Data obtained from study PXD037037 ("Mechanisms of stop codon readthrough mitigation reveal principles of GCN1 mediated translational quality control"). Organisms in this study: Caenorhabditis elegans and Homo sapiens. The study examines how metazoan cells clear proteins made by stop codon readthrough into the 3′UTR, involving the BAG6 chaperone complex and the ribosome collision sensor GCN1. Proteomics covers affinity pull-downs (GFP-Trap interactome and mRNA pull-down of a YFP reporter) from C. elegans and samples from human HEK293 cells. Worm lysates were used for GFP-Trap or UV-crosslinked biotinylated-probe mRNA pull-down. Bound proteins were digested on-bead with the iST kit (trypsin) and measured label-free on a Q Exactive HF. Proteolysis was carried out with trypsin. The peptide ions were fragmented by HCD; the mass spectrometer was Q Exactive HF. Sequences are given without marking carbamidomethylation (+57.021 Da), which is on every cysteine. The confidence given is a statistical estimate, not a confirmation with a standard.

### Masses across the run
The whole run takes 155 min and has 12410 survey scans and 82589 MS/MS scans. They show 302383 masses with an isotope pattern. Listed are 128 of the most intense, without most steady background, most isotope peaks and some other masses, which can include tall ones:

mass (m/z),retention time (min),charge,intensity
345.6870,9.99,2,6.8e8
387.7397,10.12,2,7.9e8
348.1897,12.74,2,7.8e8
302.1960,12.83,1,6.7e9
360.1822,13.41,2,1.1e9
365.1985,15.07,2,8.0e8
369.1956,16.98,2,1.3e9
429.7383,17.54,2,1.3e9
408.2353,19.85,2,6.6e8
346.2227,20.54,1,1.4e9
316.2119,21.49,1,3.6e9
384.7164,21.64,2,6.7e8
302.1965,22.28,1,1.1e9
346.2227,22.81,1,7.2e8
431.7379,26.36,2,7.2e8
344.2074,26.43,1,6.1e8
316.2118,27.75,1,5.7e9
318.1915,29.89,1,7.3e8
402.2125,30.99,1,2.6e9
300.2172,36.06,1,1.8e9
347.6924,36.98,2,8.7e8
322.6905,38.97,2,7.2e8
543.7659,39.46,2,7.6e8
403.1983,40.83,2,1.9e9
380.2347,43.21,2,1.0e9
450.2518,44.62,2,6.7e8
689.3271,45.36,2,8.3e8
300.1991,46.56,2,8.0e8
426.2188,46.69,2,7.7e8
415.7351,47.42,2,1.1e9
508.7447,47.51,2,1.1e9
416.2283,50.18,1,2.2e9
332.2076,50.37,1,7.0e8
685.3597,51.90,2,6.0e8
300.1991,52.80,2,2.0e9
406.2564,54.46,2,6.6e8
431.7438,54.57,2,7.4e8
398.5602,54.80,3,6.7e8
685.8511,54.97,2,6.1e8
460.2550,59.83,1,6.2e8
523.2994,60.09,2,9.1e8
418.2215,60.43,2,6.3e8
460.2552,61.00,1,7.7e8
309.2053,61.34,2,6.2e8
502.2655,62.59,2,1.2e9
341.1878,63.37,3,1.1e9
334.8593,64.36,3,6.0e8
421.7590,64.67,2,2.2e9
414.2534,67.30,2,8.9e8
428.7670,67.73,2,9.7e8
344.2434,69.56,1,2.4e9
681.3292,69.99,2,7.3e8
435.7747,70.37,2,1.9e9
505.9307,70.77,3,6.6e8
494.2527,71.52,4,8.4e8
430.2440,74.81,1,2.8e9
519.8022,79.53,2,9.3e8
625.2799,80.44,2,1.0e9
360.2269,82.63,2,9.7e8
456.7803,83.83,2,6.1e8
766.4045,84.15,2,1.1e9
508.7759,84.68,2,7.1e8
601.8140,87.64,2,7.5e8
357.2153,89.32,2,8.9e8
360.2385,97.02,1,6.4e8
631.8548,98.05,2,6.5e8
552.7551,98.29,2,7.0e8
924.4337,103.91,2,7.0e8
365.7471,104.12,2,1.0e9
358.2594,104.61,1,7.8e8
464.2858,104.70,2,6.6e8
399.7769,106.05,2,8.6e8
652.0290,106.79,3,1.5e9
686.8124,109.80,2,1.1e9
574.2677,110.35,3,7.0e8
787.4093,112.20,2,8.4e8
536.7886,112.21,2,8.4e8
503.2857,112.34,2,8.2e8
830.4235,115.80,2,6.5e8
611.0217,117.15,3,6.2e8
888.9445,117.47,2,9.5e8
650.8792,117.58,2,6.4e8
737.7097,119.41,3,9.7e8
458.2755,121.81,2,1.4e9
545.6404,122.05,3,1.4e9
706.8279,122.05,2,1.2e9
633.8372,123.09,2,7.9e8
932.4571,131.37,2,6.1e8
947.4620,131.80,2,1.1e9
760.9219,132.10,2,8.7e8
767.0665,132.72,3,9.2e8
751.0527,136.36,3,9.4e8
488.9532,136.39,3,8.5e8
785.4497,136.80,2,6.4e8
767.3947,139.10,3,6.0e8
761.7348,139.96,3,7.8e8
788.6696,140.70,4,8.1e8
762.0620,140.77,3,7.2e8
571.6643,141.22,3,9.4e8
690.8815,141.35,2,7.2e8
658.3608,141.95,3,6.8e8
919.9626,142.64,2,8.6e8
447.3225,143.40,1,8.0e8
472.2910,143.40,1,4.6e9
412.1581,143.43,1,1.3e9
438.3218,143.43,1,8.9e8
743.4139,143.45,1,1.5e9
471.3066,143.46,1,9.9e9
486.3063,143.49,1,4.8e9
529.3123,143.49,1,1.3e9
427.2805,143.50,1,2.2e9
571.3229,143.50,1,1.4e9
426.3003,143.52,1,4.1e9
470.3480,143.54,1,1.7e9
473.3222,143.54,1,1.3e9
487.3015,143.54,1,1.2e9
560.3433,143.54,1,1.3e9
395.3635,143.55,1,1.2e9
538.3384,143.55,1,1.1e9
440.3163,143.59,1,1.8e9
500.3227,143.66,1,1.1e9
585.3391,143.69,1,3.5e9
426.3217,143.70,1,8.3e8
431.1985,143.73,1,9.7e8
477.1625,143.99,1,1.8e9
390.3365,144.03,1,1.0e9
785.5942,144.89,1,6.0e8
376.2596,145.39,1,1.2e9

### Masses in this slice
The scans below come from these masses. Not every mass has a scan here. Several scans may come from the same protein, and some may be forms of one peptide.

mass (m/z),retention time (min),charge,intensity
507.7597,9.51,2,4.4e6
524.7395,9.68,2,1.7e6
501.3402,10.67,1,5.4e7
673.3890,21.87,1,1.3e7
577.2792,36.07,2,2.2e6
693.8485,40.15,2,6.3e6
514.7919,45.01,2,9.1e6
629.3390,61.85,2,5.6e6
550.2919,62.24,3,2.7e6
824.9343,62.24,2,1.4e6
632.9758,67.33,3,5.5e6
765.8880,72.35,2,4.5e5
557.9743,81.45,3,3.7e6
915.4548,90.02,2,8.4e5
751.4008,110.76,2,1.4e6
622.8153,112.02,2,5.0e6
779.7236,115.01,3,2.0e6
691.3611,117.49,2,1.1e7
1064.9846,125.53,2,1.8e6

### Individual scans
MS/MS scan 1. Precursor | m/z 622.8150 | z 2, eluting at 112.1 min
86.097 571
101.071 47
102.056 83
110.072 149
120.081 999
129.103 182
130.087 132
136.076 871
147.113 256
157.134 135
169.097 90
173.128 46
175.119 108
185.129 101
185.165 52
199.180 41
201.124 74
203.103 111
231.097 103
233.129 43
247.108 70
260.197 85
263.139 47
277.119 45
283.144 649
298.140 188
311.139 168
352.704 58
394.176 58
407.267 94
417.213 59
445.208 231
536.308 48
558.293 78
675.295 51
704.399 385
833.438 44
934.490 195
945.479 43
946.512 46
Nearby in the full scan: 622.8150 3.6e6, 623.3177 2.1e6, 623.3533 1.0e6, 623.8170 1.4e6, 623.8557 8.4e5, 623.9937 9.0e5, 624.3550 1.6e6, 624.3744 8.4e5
Peak assignments:
mz,ion
147.11,y1 +K
260.20,y2 +I
407.27,y3 +F
536.31,y4 +E
704.40,y6 +PA
352.70,y6^2
833.44,y7 +E
934.49,y8 +T
311.14,b2 +FY
129.10,y1-H2O
130.09,y1-NH3
394.18,b3-H2O
283.14,a2
169.10,PA internal
203.10,TE-CO internal
231.10,TE internal
277.12,EF internal
298.14,EPA internal
445.21,PAEF internal
558.29,PAEFI internal
86.10,imm(L/I)
102.06,imm(E)
120.08,imm(F)
136.08,imm(Y)
Putative peptide: FYTEPAEFIK
Match confidence: high, 99%
From: SWI/SNF chromatin-remodeling accessory subunit 2 (swsn-2.2, O02101)

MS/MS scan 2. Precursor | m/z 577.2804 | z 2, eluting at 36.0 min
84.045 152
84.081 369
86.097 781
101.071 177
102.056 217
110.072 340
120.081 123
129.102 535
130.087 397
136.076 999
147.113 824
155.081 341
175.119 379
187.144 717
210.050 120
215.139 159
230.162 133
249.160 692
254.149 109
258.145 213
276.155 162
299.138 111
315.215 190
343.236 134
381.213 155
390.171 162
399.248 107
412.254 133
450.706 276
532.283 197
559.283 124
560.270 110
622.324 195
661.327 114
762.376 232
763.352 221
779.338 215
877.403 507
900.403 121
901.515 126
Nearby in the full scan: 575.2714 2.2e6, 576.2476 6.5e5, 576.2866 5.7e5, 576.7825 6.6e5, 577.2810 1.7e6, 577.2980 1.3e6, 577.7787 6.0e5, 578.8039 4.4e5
Peak assignments:
mz,ion
147.11,y1 +K
276.16,y2 +E
763.35,y7
900.40,y8 +H
450.71,y8^2
155.08,b2 +PG
254.15,b3 +V
779.34,b8
390.17,b8^2
129.10,y1-H2O
130.09,y1-NH3
258.15,y2-H2O
84.05,imm(E-H2O)
84.08,imm(K-NH3)
102.06,imm(E)
110.07,imm(H)
Putative peptide: PGVHGSEDVEK
Match confidence: high, 99%
From: Uncharacterized protein C51G7.4 (C51G7.4, Q9N5W1)

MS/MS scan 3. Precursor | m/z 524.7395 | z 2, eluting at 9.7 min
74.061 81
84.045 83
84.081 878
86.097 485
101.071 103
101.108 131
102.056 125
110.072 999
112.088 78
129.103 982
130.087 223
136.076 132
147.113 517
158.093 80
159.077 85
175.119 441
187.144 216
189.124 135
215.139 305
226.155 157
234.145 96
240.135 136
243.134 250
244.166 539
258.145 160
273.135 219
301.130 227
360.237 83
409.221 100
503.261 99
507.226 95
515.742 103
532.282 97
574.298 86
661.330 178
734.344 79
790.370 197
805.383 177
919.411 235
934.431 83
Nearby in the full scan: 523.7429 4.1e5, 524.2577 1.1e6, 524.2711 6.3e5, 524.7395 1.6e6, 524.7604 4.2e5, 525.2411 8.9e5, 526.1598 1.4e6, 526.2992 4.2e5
Peak assignments:
mz,ion
147.11,y1 +K
244.17,y2 +P
301.13,b2 +HY
129.10,y1-H2O
130.09,y1-NH3
226.16,y2-H2O
273.14,a2
515.74,p-H2O^2
74.06,imm(T)
84.08,imm(K-NH3)
101.11,imm(K)
110.07,imm(H)
136.08,imm(Y)
Putative peptide: HYNDSSTPK
Match confidence: fairly high, 90%
From: CYRIA/CYRIB Rac1 binding domain-containing protein (CELE_R07G3.8, Q09387)

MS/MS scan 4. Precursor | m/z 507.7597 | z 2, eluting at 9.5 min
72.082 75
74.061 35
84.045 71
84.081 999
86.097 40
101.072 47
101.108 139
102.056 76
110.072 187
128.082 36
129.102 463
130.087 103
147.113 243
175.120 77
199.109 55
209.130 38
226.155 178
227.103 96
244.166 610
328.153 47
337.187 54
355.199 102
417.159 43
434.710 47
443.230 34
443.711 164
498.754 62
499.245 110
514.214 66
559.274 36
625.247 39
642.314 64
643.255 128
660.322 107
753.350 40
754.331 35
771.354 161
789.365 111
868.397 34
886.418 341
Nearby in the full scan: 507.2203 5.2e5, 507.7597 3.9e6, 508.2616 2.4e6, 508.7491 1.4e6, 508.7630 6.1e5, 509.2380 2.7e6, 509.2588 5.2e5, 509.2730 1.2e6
Peak assignments:
mz,ion
147.11,y1 +K
244.17,y2 +P
559.27,y5 +GEE
660.32,y6 +T
789.37,y7 +E
886.42,y8 +P
443.71,y8^2
226.16,b2 +KP
355.20,b3 +E
642.31,b6 +TGE
771.35,b7 +E
868.40,b8 +P
434.71,b8^2
129.10,y1-H2O
130.09,y1-NH3
209.13,b2-NH3
337.19,b3-H2O
753.35,b7-H2O
754.33,b7-NH3
101.11,a1
498.75,p-H2O^2
499.25,p-NH3^2
199.11,PE-CO internal
227.10,PE internal
328.15,PET internal
514.21,PETGE internal
643.26,PETGEE internal
74.06,imm(T)
84.05,imm(E-H2O)
84.08,imm(K-NH3)
102.06,imm(E)
Putative peptide: KPETGEEPK
Match confidence: high, 99%
From: Lipoprotein (CELE_F36H12.5, O76715)

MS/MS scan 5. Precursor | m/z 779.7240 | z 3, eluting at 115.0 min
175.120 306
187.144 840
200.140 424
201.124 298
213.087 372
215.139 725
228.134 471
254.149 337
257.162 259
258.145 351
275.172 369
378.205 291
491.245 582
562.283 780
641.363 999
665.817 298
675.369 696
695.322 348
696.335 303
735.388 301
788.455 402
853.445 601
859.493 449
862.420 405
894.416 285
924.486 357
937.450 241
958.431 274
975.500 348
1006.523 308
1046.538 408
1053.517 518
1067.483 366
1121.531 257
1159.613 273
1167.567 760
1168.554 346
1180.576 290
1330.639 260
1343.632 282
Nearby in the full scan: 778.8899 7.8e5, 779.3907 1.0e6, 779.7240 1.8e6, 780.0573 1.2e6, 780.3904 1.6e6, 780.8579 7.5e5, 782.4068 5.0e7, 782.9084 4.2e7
Peak assignments:
mz,ion
275.17,y2 +QK
491.25,y4 +SE
562.28,y5 +A
675.37,y6 +L
788.46,y7 +L
859.49,y8 +A
1006.52,y9 +M(ox)
641.36,b5
853.45,b7 +PD
924.49,b8 +A
1053.52,b9 +E
1167.57,b10 +N
1330.64,b11 +Y
665.82,b11^2
257.16,y2-H2O
258.15,y2-NH3
213.09,PD internal
Putative peptide: IRELEPDAENYM(ox)ALLASEQK picked at isotope +1
Match confidence: high, 99%
From: SWI/SNF chromatin-remodeling accessory subunit 2 (swsn-2.2, O02101)

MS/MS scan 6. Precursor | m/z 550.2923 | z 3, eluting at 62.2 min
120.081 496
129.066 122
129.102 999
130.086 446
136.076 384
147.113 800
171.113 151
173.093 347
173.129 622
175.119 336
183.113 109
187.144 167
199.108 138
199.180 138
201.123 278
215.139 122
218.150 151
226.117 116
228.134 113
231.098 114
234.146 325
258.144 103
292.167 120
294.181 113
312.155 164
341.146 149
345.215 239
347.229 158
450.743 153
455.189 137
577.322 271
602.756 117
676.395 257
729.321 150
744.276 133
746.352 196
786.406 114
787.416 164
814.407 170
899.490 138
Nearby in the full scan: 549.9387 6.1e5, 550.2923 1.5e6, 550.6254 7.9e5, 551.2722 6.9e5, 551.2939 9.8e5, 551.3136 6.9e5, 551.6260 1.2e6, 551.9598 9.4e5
Peak assignments:
mz,ion
147.11,y1 +K
234.15,y2 +S
347.23,y3 +I
577.32,y5 +TE
676.40,y6 +V
292.17,b2 +KY
746.35,b6
129.10,y1-H2O
130.09,y1-NH3
787.42,y7-NH3
729.32,b6-NH3
341.15,PNE internal
455.19,PNEN internal
136.08,imm(Y)
Putative peptide: KYPNENVQVTEISK
Match confidence: high, 99%
From: High mobility group protein 1.2 (hmg-1.2, Q09390)

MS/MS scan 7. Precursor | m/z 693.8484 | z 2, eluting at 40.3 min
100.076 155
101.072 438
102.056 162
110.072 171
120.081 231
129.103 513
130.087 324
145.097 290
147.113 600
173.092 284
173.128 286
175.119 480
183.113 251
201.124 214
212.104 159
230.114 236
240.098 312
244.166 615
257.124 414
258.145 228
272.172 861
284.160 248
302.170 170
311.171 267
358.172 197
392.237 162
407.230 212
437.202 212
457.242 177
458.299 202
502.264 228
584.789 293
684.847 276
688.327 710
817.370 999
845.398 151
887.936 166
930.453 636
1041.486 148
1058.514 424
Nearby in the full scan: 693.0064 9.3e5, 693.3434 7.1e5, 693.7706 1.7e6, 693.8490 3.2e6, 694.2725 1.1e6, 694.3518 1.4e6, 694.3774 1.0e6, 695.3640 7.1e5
Peak assignments:
mz,ion
175.12,y1 +R
272.17,y2 +P
502.26,y4 +TE
688.33,y6 +GE
817.37,y7 +E
930.45,y8 +I
1058.51,y9 +Q
201.12,b2 +VT
457.24,b4 +QQ
1041.49,y9-NH3
584.79,y10-H2O^2
183.11,b2-H2O
311.17,b3-H2O
173.13,a2
684.85,p-H2O^2
212.10,TQ-H2O internal
230.11,TQ internal
257.12,QQ internal
358.17,TQQ internal
101.07,imm(Q)
102.06,imm(E)
Putative peptide: VTQQIEGETEPR
Match confidence: high, 99%
From: cGMP-dependent protein kinase egl-4 (egl-4, O76360)

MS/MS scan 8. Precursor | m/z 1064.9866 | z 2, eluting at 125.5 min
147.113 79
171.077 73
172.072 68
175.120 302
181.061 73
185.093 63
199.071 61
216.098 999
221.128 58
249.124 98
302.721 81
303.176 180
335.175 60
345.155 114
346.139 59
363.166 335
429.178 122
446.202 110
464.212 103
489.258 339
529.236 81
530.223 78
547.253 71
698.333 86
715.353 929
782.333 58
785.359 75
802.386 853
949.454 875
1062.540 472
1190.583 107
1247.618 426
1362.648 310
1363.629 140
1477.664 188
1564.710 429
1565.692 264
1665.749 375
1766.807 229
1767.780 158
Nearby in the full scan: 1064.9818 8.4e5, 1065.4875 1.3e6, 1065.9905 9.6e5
Peak assignments:
mz,ion
175.12,y1 +R
303.18,y2 +Q
489.26,y3 +W
715.35,y5 +PE
802.39,y6 +S
949.45,y7 +F
1062.54,y8 +I
1190.58,y9 +Q
1247.62,y10 +G
1362.65,y11 +D
1477.66,y12 +D
1564.71,y13 +S
1665.75,y14 +T
1766.81,y15 +T
216.10,b2 +TN
363.17,b3 +F
464.21,b4 +T
698.33,y5-NH3
785.36,y6-NH3
199.07,b2-NH3
345.16,b3-H2O
346.14,b3-NH3
446.20,b4-H2O
547.25,b5-H2O
335.18,a3
185.09,SP internal
221.13,FT-CO internal
249.12,FT internal
Putative peptide: TNFTTSDDGQIFSPEWQR
Match confidence: high, 99%
From: DNA topoisomerase (top-3b, H1UBJ9)

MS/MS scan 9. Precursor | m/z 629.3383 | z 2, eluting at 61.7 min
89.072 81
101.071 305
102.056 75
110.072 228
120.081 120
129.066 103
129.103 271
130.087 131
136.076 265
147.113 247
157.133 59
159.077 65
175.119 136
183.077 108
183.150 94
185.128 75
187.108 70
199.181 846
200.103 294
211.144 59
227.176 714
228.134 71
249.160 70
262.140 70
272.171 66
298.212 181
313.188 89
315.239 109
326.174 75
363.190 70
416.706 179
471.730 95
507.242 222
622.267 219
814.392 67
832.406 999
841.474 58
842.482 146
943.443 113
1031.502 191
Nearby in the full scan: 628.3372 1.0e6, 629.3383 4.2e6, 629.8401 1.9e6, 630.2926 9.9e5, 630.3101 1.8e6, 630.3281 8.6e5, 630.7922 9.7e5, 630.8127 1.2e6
Peak assignments:
mz,ion
147.11,y1 +K
363.19,y3 +SE
507.24,y5 +GS
622.27,y6 +D
832.41,y8 +PI
416.71,y8^2
1031.50,y10 +AQ
227.18,b2 +LL
298.21,b3 +A
129.10,y1-H2O
130.09,y1-NH3
814.39,y8-H2O
943.44,y9-NH3
471.73,y9-H2O^2
199.18,a2
157.13,LA-CO internal
183.15,PI-CO internal
185.13,LA internal
200.10,AQ internal
211.14,PI internal
313.19,LAQ internal
326.17,PID internal
101.07,imm(Q)
102.06,imm(E)
Putative peptide: LLAQPIDGSSEK
Match confidence: high, 99%
From: Uncharacterized protein C51G7.4 (C51G7.4, Q9N5W1)

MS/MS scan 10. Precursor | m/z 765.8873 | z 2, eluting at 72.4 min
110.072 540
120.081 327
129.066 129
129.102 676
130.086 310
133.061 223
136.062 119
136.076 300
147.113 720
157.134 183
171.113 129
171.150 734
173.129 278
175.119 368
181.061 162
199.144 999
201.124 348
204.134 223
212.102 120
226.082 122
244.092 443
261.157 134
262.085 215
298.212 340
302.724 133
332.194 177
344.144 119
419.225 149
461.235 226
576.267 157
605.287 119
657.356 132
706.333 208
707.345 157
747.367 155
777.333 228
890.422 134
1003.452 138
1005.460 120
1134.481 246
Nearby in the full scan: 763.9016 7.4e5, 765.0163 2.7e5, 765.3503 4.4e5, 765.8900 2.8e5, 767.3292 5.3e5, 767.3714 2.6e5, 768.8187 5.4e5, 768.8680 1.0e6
Peak assignments:
mz,ion
147.11,y1 +K
332.19,y3 +GQ
461.24,y4 +E
576.27,y5 +N(deam)
777.33,y7 +SN
890.42,y8 +I
1005.46,y9 +D
1134.48,y10 +E
199.14,b2 +VV
298.21,b3 +V
129.10,y1-H2O
130.09,y1-NH3
707.35,y13-H2O^2
171.15,a2
173.13,IS-CO internal
201.12,IS internal
344.14,VED internal
Putative peptide: VVVVEDISNN(deam)EGQK
Match confidence: fairly high, 90%
Next best: VVVVEDISN(deam)NEGQK (very low, 5%)
From: Uncharacterized protein C51G7.4 (C51G7.4, Q9N5W1)

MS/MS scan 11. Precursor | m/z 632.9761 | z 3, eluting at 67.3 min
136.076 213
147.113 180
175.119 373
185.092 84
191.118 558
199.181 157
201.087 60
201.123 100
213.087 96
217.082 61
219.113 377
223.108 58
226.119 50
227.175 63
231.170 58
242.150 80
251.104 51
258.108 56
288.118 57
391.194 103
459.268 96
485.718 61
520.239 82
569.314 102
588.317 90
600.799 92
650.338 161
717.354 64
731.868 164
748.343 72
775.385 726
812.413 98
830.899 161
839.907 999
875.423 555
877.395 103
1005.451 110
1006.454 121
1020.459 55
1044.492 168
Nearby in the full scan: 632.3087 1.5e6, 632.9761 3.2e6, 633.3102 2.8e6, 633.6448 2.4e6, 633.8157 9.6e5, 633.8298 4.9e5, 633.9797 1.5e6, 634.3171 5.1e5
Peak assignments:
mz,ion
175.12,y1 +R
459.27,y4 +GVQ
717.35,y6 +EE
1044.49,y9 +PET
600.80,y10^2 +R
650.34,y11^2 +V
731.87,y12^2 +Y
775.39,y13^2 +S
839.91,y14^2 +E
875.42,y15^2 +A
219.11,b2 +FA
748.34,b13^2
830.90,y14-H2O^2
191.12,a2
201.09,AE internal
217.08,ES internal
223.11,SY-CO internal
251.10,SY internal
288.12,AES internal
136.08,imm(Y)
Putative peptide: FAESYVRPETEEGVQR
Match confidence: high, 99%
From: SWI/SNF chromatin-remodeling accessory subunit 2 (swsn-2.2, O02101)

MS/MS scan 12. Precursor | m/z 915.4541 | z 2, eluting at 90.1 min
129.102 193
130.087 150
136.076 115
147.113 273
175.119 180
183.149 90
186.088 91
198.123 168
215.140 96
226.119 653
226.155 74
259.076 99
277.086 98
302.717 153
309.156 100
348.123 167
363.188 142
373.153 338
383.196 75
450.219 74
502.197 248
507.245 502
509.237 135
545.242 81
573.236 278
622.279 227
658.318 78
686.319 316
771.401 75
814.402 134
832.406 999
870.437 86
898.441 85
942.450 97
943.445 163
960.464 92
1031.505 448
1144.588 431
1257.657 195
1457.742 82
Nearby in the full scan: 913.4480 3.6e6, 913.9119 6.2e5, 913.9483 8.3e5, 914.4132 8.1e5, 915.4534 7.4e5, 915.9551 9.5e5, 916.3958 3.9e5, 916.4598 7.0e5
Compared with scan 9, the neutral mass is about 572.23 Da heavier. The peaks in common include scan 9's y1, y3, y5, y8 and y10. Shifted by that mass: that scan's b3 to 870.44 (b8 here).
Peak assignments:
mz,ion
147.11,y1 +K
363.19,y3 +SE
450.22,y4 +S
507.25,y5 +G
832.41,y8 +PID
960.46,y9 +Q
1031.51,y10 +A
1144.59,y11 +L
1257.66,y12 +L
1457.74,y14 +EA
226.12,b2 +PQ
373.15,b3 +M(ox)
502.20,b4 +E
573.24,b5 +A
686.32,b6 +L
870.44,b8 +LA
129.10,y1-H2O
130.09,y1-NH3
814.40,y8-H2O
942.45,y9-H2O
943.45,y9-NH3
309.16,b3-CH4SO
509.24,b5-CH4SO
198.12,a2
545.24,a5
259.08,M(ox)E-H2O internal
277.09,M(ox)E internal
348.12,M(ox)EA internal
383.20,PIDG internal
Putative peptide: PQM(ox)EALLAQPIDGSSEK
Match confidence: high, 99%
From: Uncharacterized protein C51G7.4 (C51G7.4, Q9N5W1)

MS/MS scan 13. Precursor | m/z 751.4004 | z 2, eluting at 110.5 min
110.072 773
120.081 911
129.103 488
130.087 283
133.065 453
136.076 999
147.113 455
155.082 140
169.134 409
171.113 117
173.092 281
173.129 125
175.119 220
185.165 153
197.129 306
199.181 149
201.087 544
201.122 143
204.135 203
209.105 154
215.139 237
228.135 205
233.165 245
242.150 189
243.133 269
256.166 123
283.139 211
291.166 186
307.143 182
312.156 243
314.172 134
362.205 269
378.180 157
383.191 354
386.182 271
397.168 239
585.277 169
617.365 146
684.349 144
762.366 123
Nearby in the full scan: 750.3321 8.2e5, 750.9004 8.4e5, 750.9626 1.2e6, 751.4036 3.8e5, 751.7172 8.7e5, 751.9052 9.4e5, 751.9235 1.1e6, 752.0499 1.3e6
Peak assignments:
mz,ion
147.11,y1 +K
204.14,y2 +G
291.17,y3 +S
362.21,y4 +A
201.09,b2 +AE
314.17,b3 +L
129.10,y1-H2O
130.09,y1-NH3
173.09,a2
Putative peptide: AELEEQLNLVASGK picked at isotope +1
Match confidence: medium, 70%
From: DNA topoisomerase (top-3b, H1UBJ9), if the peptide is right

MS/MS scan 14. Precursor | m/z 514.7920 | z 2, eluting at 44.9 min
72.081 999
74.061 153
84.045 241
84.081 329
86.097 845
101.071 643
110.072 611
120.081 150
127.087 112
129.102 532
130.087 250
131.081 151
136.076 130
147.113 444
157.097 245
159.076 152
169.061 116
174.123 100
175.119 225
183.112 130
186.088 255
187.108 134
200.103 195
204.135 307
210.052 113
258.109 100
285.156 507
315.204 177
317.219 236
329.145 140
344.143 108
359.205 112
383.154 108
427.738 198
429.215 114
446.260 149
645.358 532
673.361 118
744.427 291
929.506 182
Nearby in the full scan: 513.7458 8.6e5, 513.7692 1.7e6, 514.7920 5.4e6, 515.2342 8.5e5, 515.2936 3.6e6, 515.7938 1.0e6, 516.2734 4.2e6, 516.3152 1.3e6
Peak assignments:
mz,ion
147.11,y1 +K
204.14,y2 +G
317.22,y3 +L
446.26,y4 +E
645.36,y6 +AQ
744.43,y7 +V
929.51,y9 +GQ
157.10,b2 +VG
285.16,b3 +Q
130.09,y1-NH3
187.11,y2-NH3
427.74,y8-H2O^2
129.10,a2
186.09,GQ internal
200.10,AQ internal
258.11,QE internal
329.15,AQE internal
72.08,imm(V)
84.05,imm(E-H2O)
84.08,imm(K-NH3)
86.10,imm(L/I)
101.07,imm(Q)
Putative peptide: VGQVAQELGK
Match confidence: high, 99%
From: High mobility group protein 1.2 (hmg-1.2, Q09390)

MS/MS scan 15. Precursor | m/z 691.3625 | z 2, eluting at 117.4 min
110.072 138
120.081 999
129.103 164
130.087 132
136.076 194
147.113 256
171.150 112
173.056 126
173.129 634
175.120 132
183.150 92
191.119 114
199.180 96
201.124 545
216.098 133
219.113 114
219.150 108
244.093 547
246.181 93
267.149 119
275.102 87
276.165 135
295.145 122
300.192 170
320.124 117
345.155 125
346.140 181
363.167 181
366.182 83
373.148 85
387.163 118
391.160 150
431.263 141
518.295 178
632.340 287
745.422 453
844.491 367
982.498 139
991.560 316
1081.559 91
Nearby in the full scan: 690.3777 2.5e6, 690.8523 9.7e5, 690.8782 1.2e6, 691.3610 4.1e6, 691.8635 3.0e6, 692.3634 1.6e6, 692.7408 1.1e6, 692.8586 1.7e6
Peak assignments:
mz,ion
147.11,y1 +K
246.18,y2 +V
431.26,y4 +GQ
518.30,y5 +S
632.34,y6 +N
745.42,y7 +I
844.49,y8 +V
991.56,y9 +F
173.06,b2 +GD
244.09,b3 +A
391.16,b4 +F
129.10,y1-H2O
130.09,y1-NH3
373.15,b4-H2O
216.10,a3
363.17,a4
191.12,AF-CO internal
219.11,AF internal
267.15,FF-CO internal
295.15,FF internal
366.18,AFF internal
387.16,NSGQ internal
120.08,imm(F)
Putative peptide: GDAFFVINSGQVK
Match confidence: high, 99%
From: cGMP-dependent protein kinase egl-4 (egl-4, O76360)

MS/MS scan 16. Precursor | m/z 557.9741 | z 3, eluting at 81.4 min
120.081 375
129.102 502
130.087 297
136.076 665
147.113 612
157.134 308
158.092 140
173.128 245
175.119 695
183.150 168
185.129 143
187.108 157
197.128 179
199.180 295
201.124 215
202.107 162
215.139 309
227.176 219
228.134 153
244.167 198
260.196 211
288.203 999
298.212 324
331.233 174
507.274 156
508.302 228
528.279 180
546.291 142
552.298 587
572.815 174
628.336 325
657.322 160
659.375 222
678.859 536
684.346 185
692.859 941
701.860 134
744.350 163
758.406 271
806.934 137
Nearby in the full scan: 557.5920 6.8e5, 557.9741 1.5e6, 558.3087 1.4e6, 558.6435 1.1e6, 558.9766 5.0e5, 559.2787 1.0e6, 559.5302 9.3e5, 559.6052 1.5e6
Peak assignments:
mz,ion
175.12,y1 +R
288.20,y2 +I
546.29,y4 +EE
659.38,y5 +L
508.30,y8^2 +SLR
572.82,y9^2 +E
701.86,y11^2 +EE
758.41,y12^2 +L
528.28,b4
657.32,b5 +E
744.35,b6 +S
507.27,b8^2 +LR
628.34,b10^2 +LE
692.86,b11^2 +E
158.09,y1-NH3
684.35,b11-NH3^2
552.30,p-NH3^3
173.13,SL-CO internal
201.12,SL internal
Putative peptide: RLEEESLRLEEIR
Match confidence: high, 99%
From: Transthyretin-like family protein (ttr-14, Q22192)

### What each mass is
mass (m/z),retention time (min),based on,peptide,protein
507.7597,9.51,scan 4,KPETGEEPK,Lipoprotein (O76715)
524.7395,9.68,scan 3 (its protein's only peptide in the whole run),HYNDSSTPK,CYRIA/CYRIB Rac1 binding domain-containing protein (Q09387) (rests on one peptide)
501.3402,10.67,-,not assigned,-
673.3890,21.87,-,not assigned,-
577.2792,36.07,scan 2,PGVHGSEDVEK,C51G7.4
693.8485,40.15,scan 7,VTQQIEGETEPR,egl-4
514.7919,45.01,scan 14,VGQVAQELGK,hmg-1.2
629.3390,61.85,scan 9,LLAQPIDGSSEK,C51G7.4
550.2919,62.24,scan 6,KYPNENVQVTEISK,hmg-1.2
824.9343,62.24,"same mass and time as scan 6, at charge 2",KYPNENVQVTEISK,hmg-1.2
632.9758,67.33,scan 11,FAESYVRPETEEGVQR,swsn-2.2
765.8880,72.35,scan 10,VVVVEDISNN(deam)EGQK (site uncertain),C51G7.4
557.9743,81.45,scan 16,RLEEESLRLEEIR,ttr-14
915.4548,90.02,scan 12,PQM(ox)EALLAQPIDGSSEK,C51G7.4
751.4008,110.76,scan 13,AELEEQLNLVASGK picked at isotope +1 (uncertain),"top-3b, if the peptide is right"
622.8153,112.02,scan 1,FYTEPAEFIK,swsn-2.2
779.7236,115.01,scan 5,IRELEPDAENYM(ox)ALLASEQK picked at isotope +1,swsn-2.2
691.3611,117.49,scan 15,GDAFFVINSGQVK,egl-4
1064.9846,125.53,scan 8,TNFTTSDDGQIFSPEWQR,top-3b

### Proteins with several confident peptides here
- Scans 1, 5 and 11: 3 peptides of SWI/SNF chromatin-remodeling accessory subunit 2 (swsn-2.2, O02101). These scans cover residues 66-85, 378-387 and 412-427 of its 449 residues.
- Scans 2, 9, 10 and 12: 4 peptides of Uncharacterized protein C51G7.4 (C51G7.4, Q9N5W1). These scans cover residues 35-45, 122-138 and 156-169 of its 579 residues.
- Scans 6 and 14: 2 peptides of High mobility group protein 1.2 (hmg-1.2, Q09390). These scans cover residues 66-79 and 162-171 of its 235 residues.
- Scans 7 and 15: 2 peptides of cGMP-dependent protein kinase egl-4 (egl-4, O76360). These scans cover residues 353-377 of its 780 residues.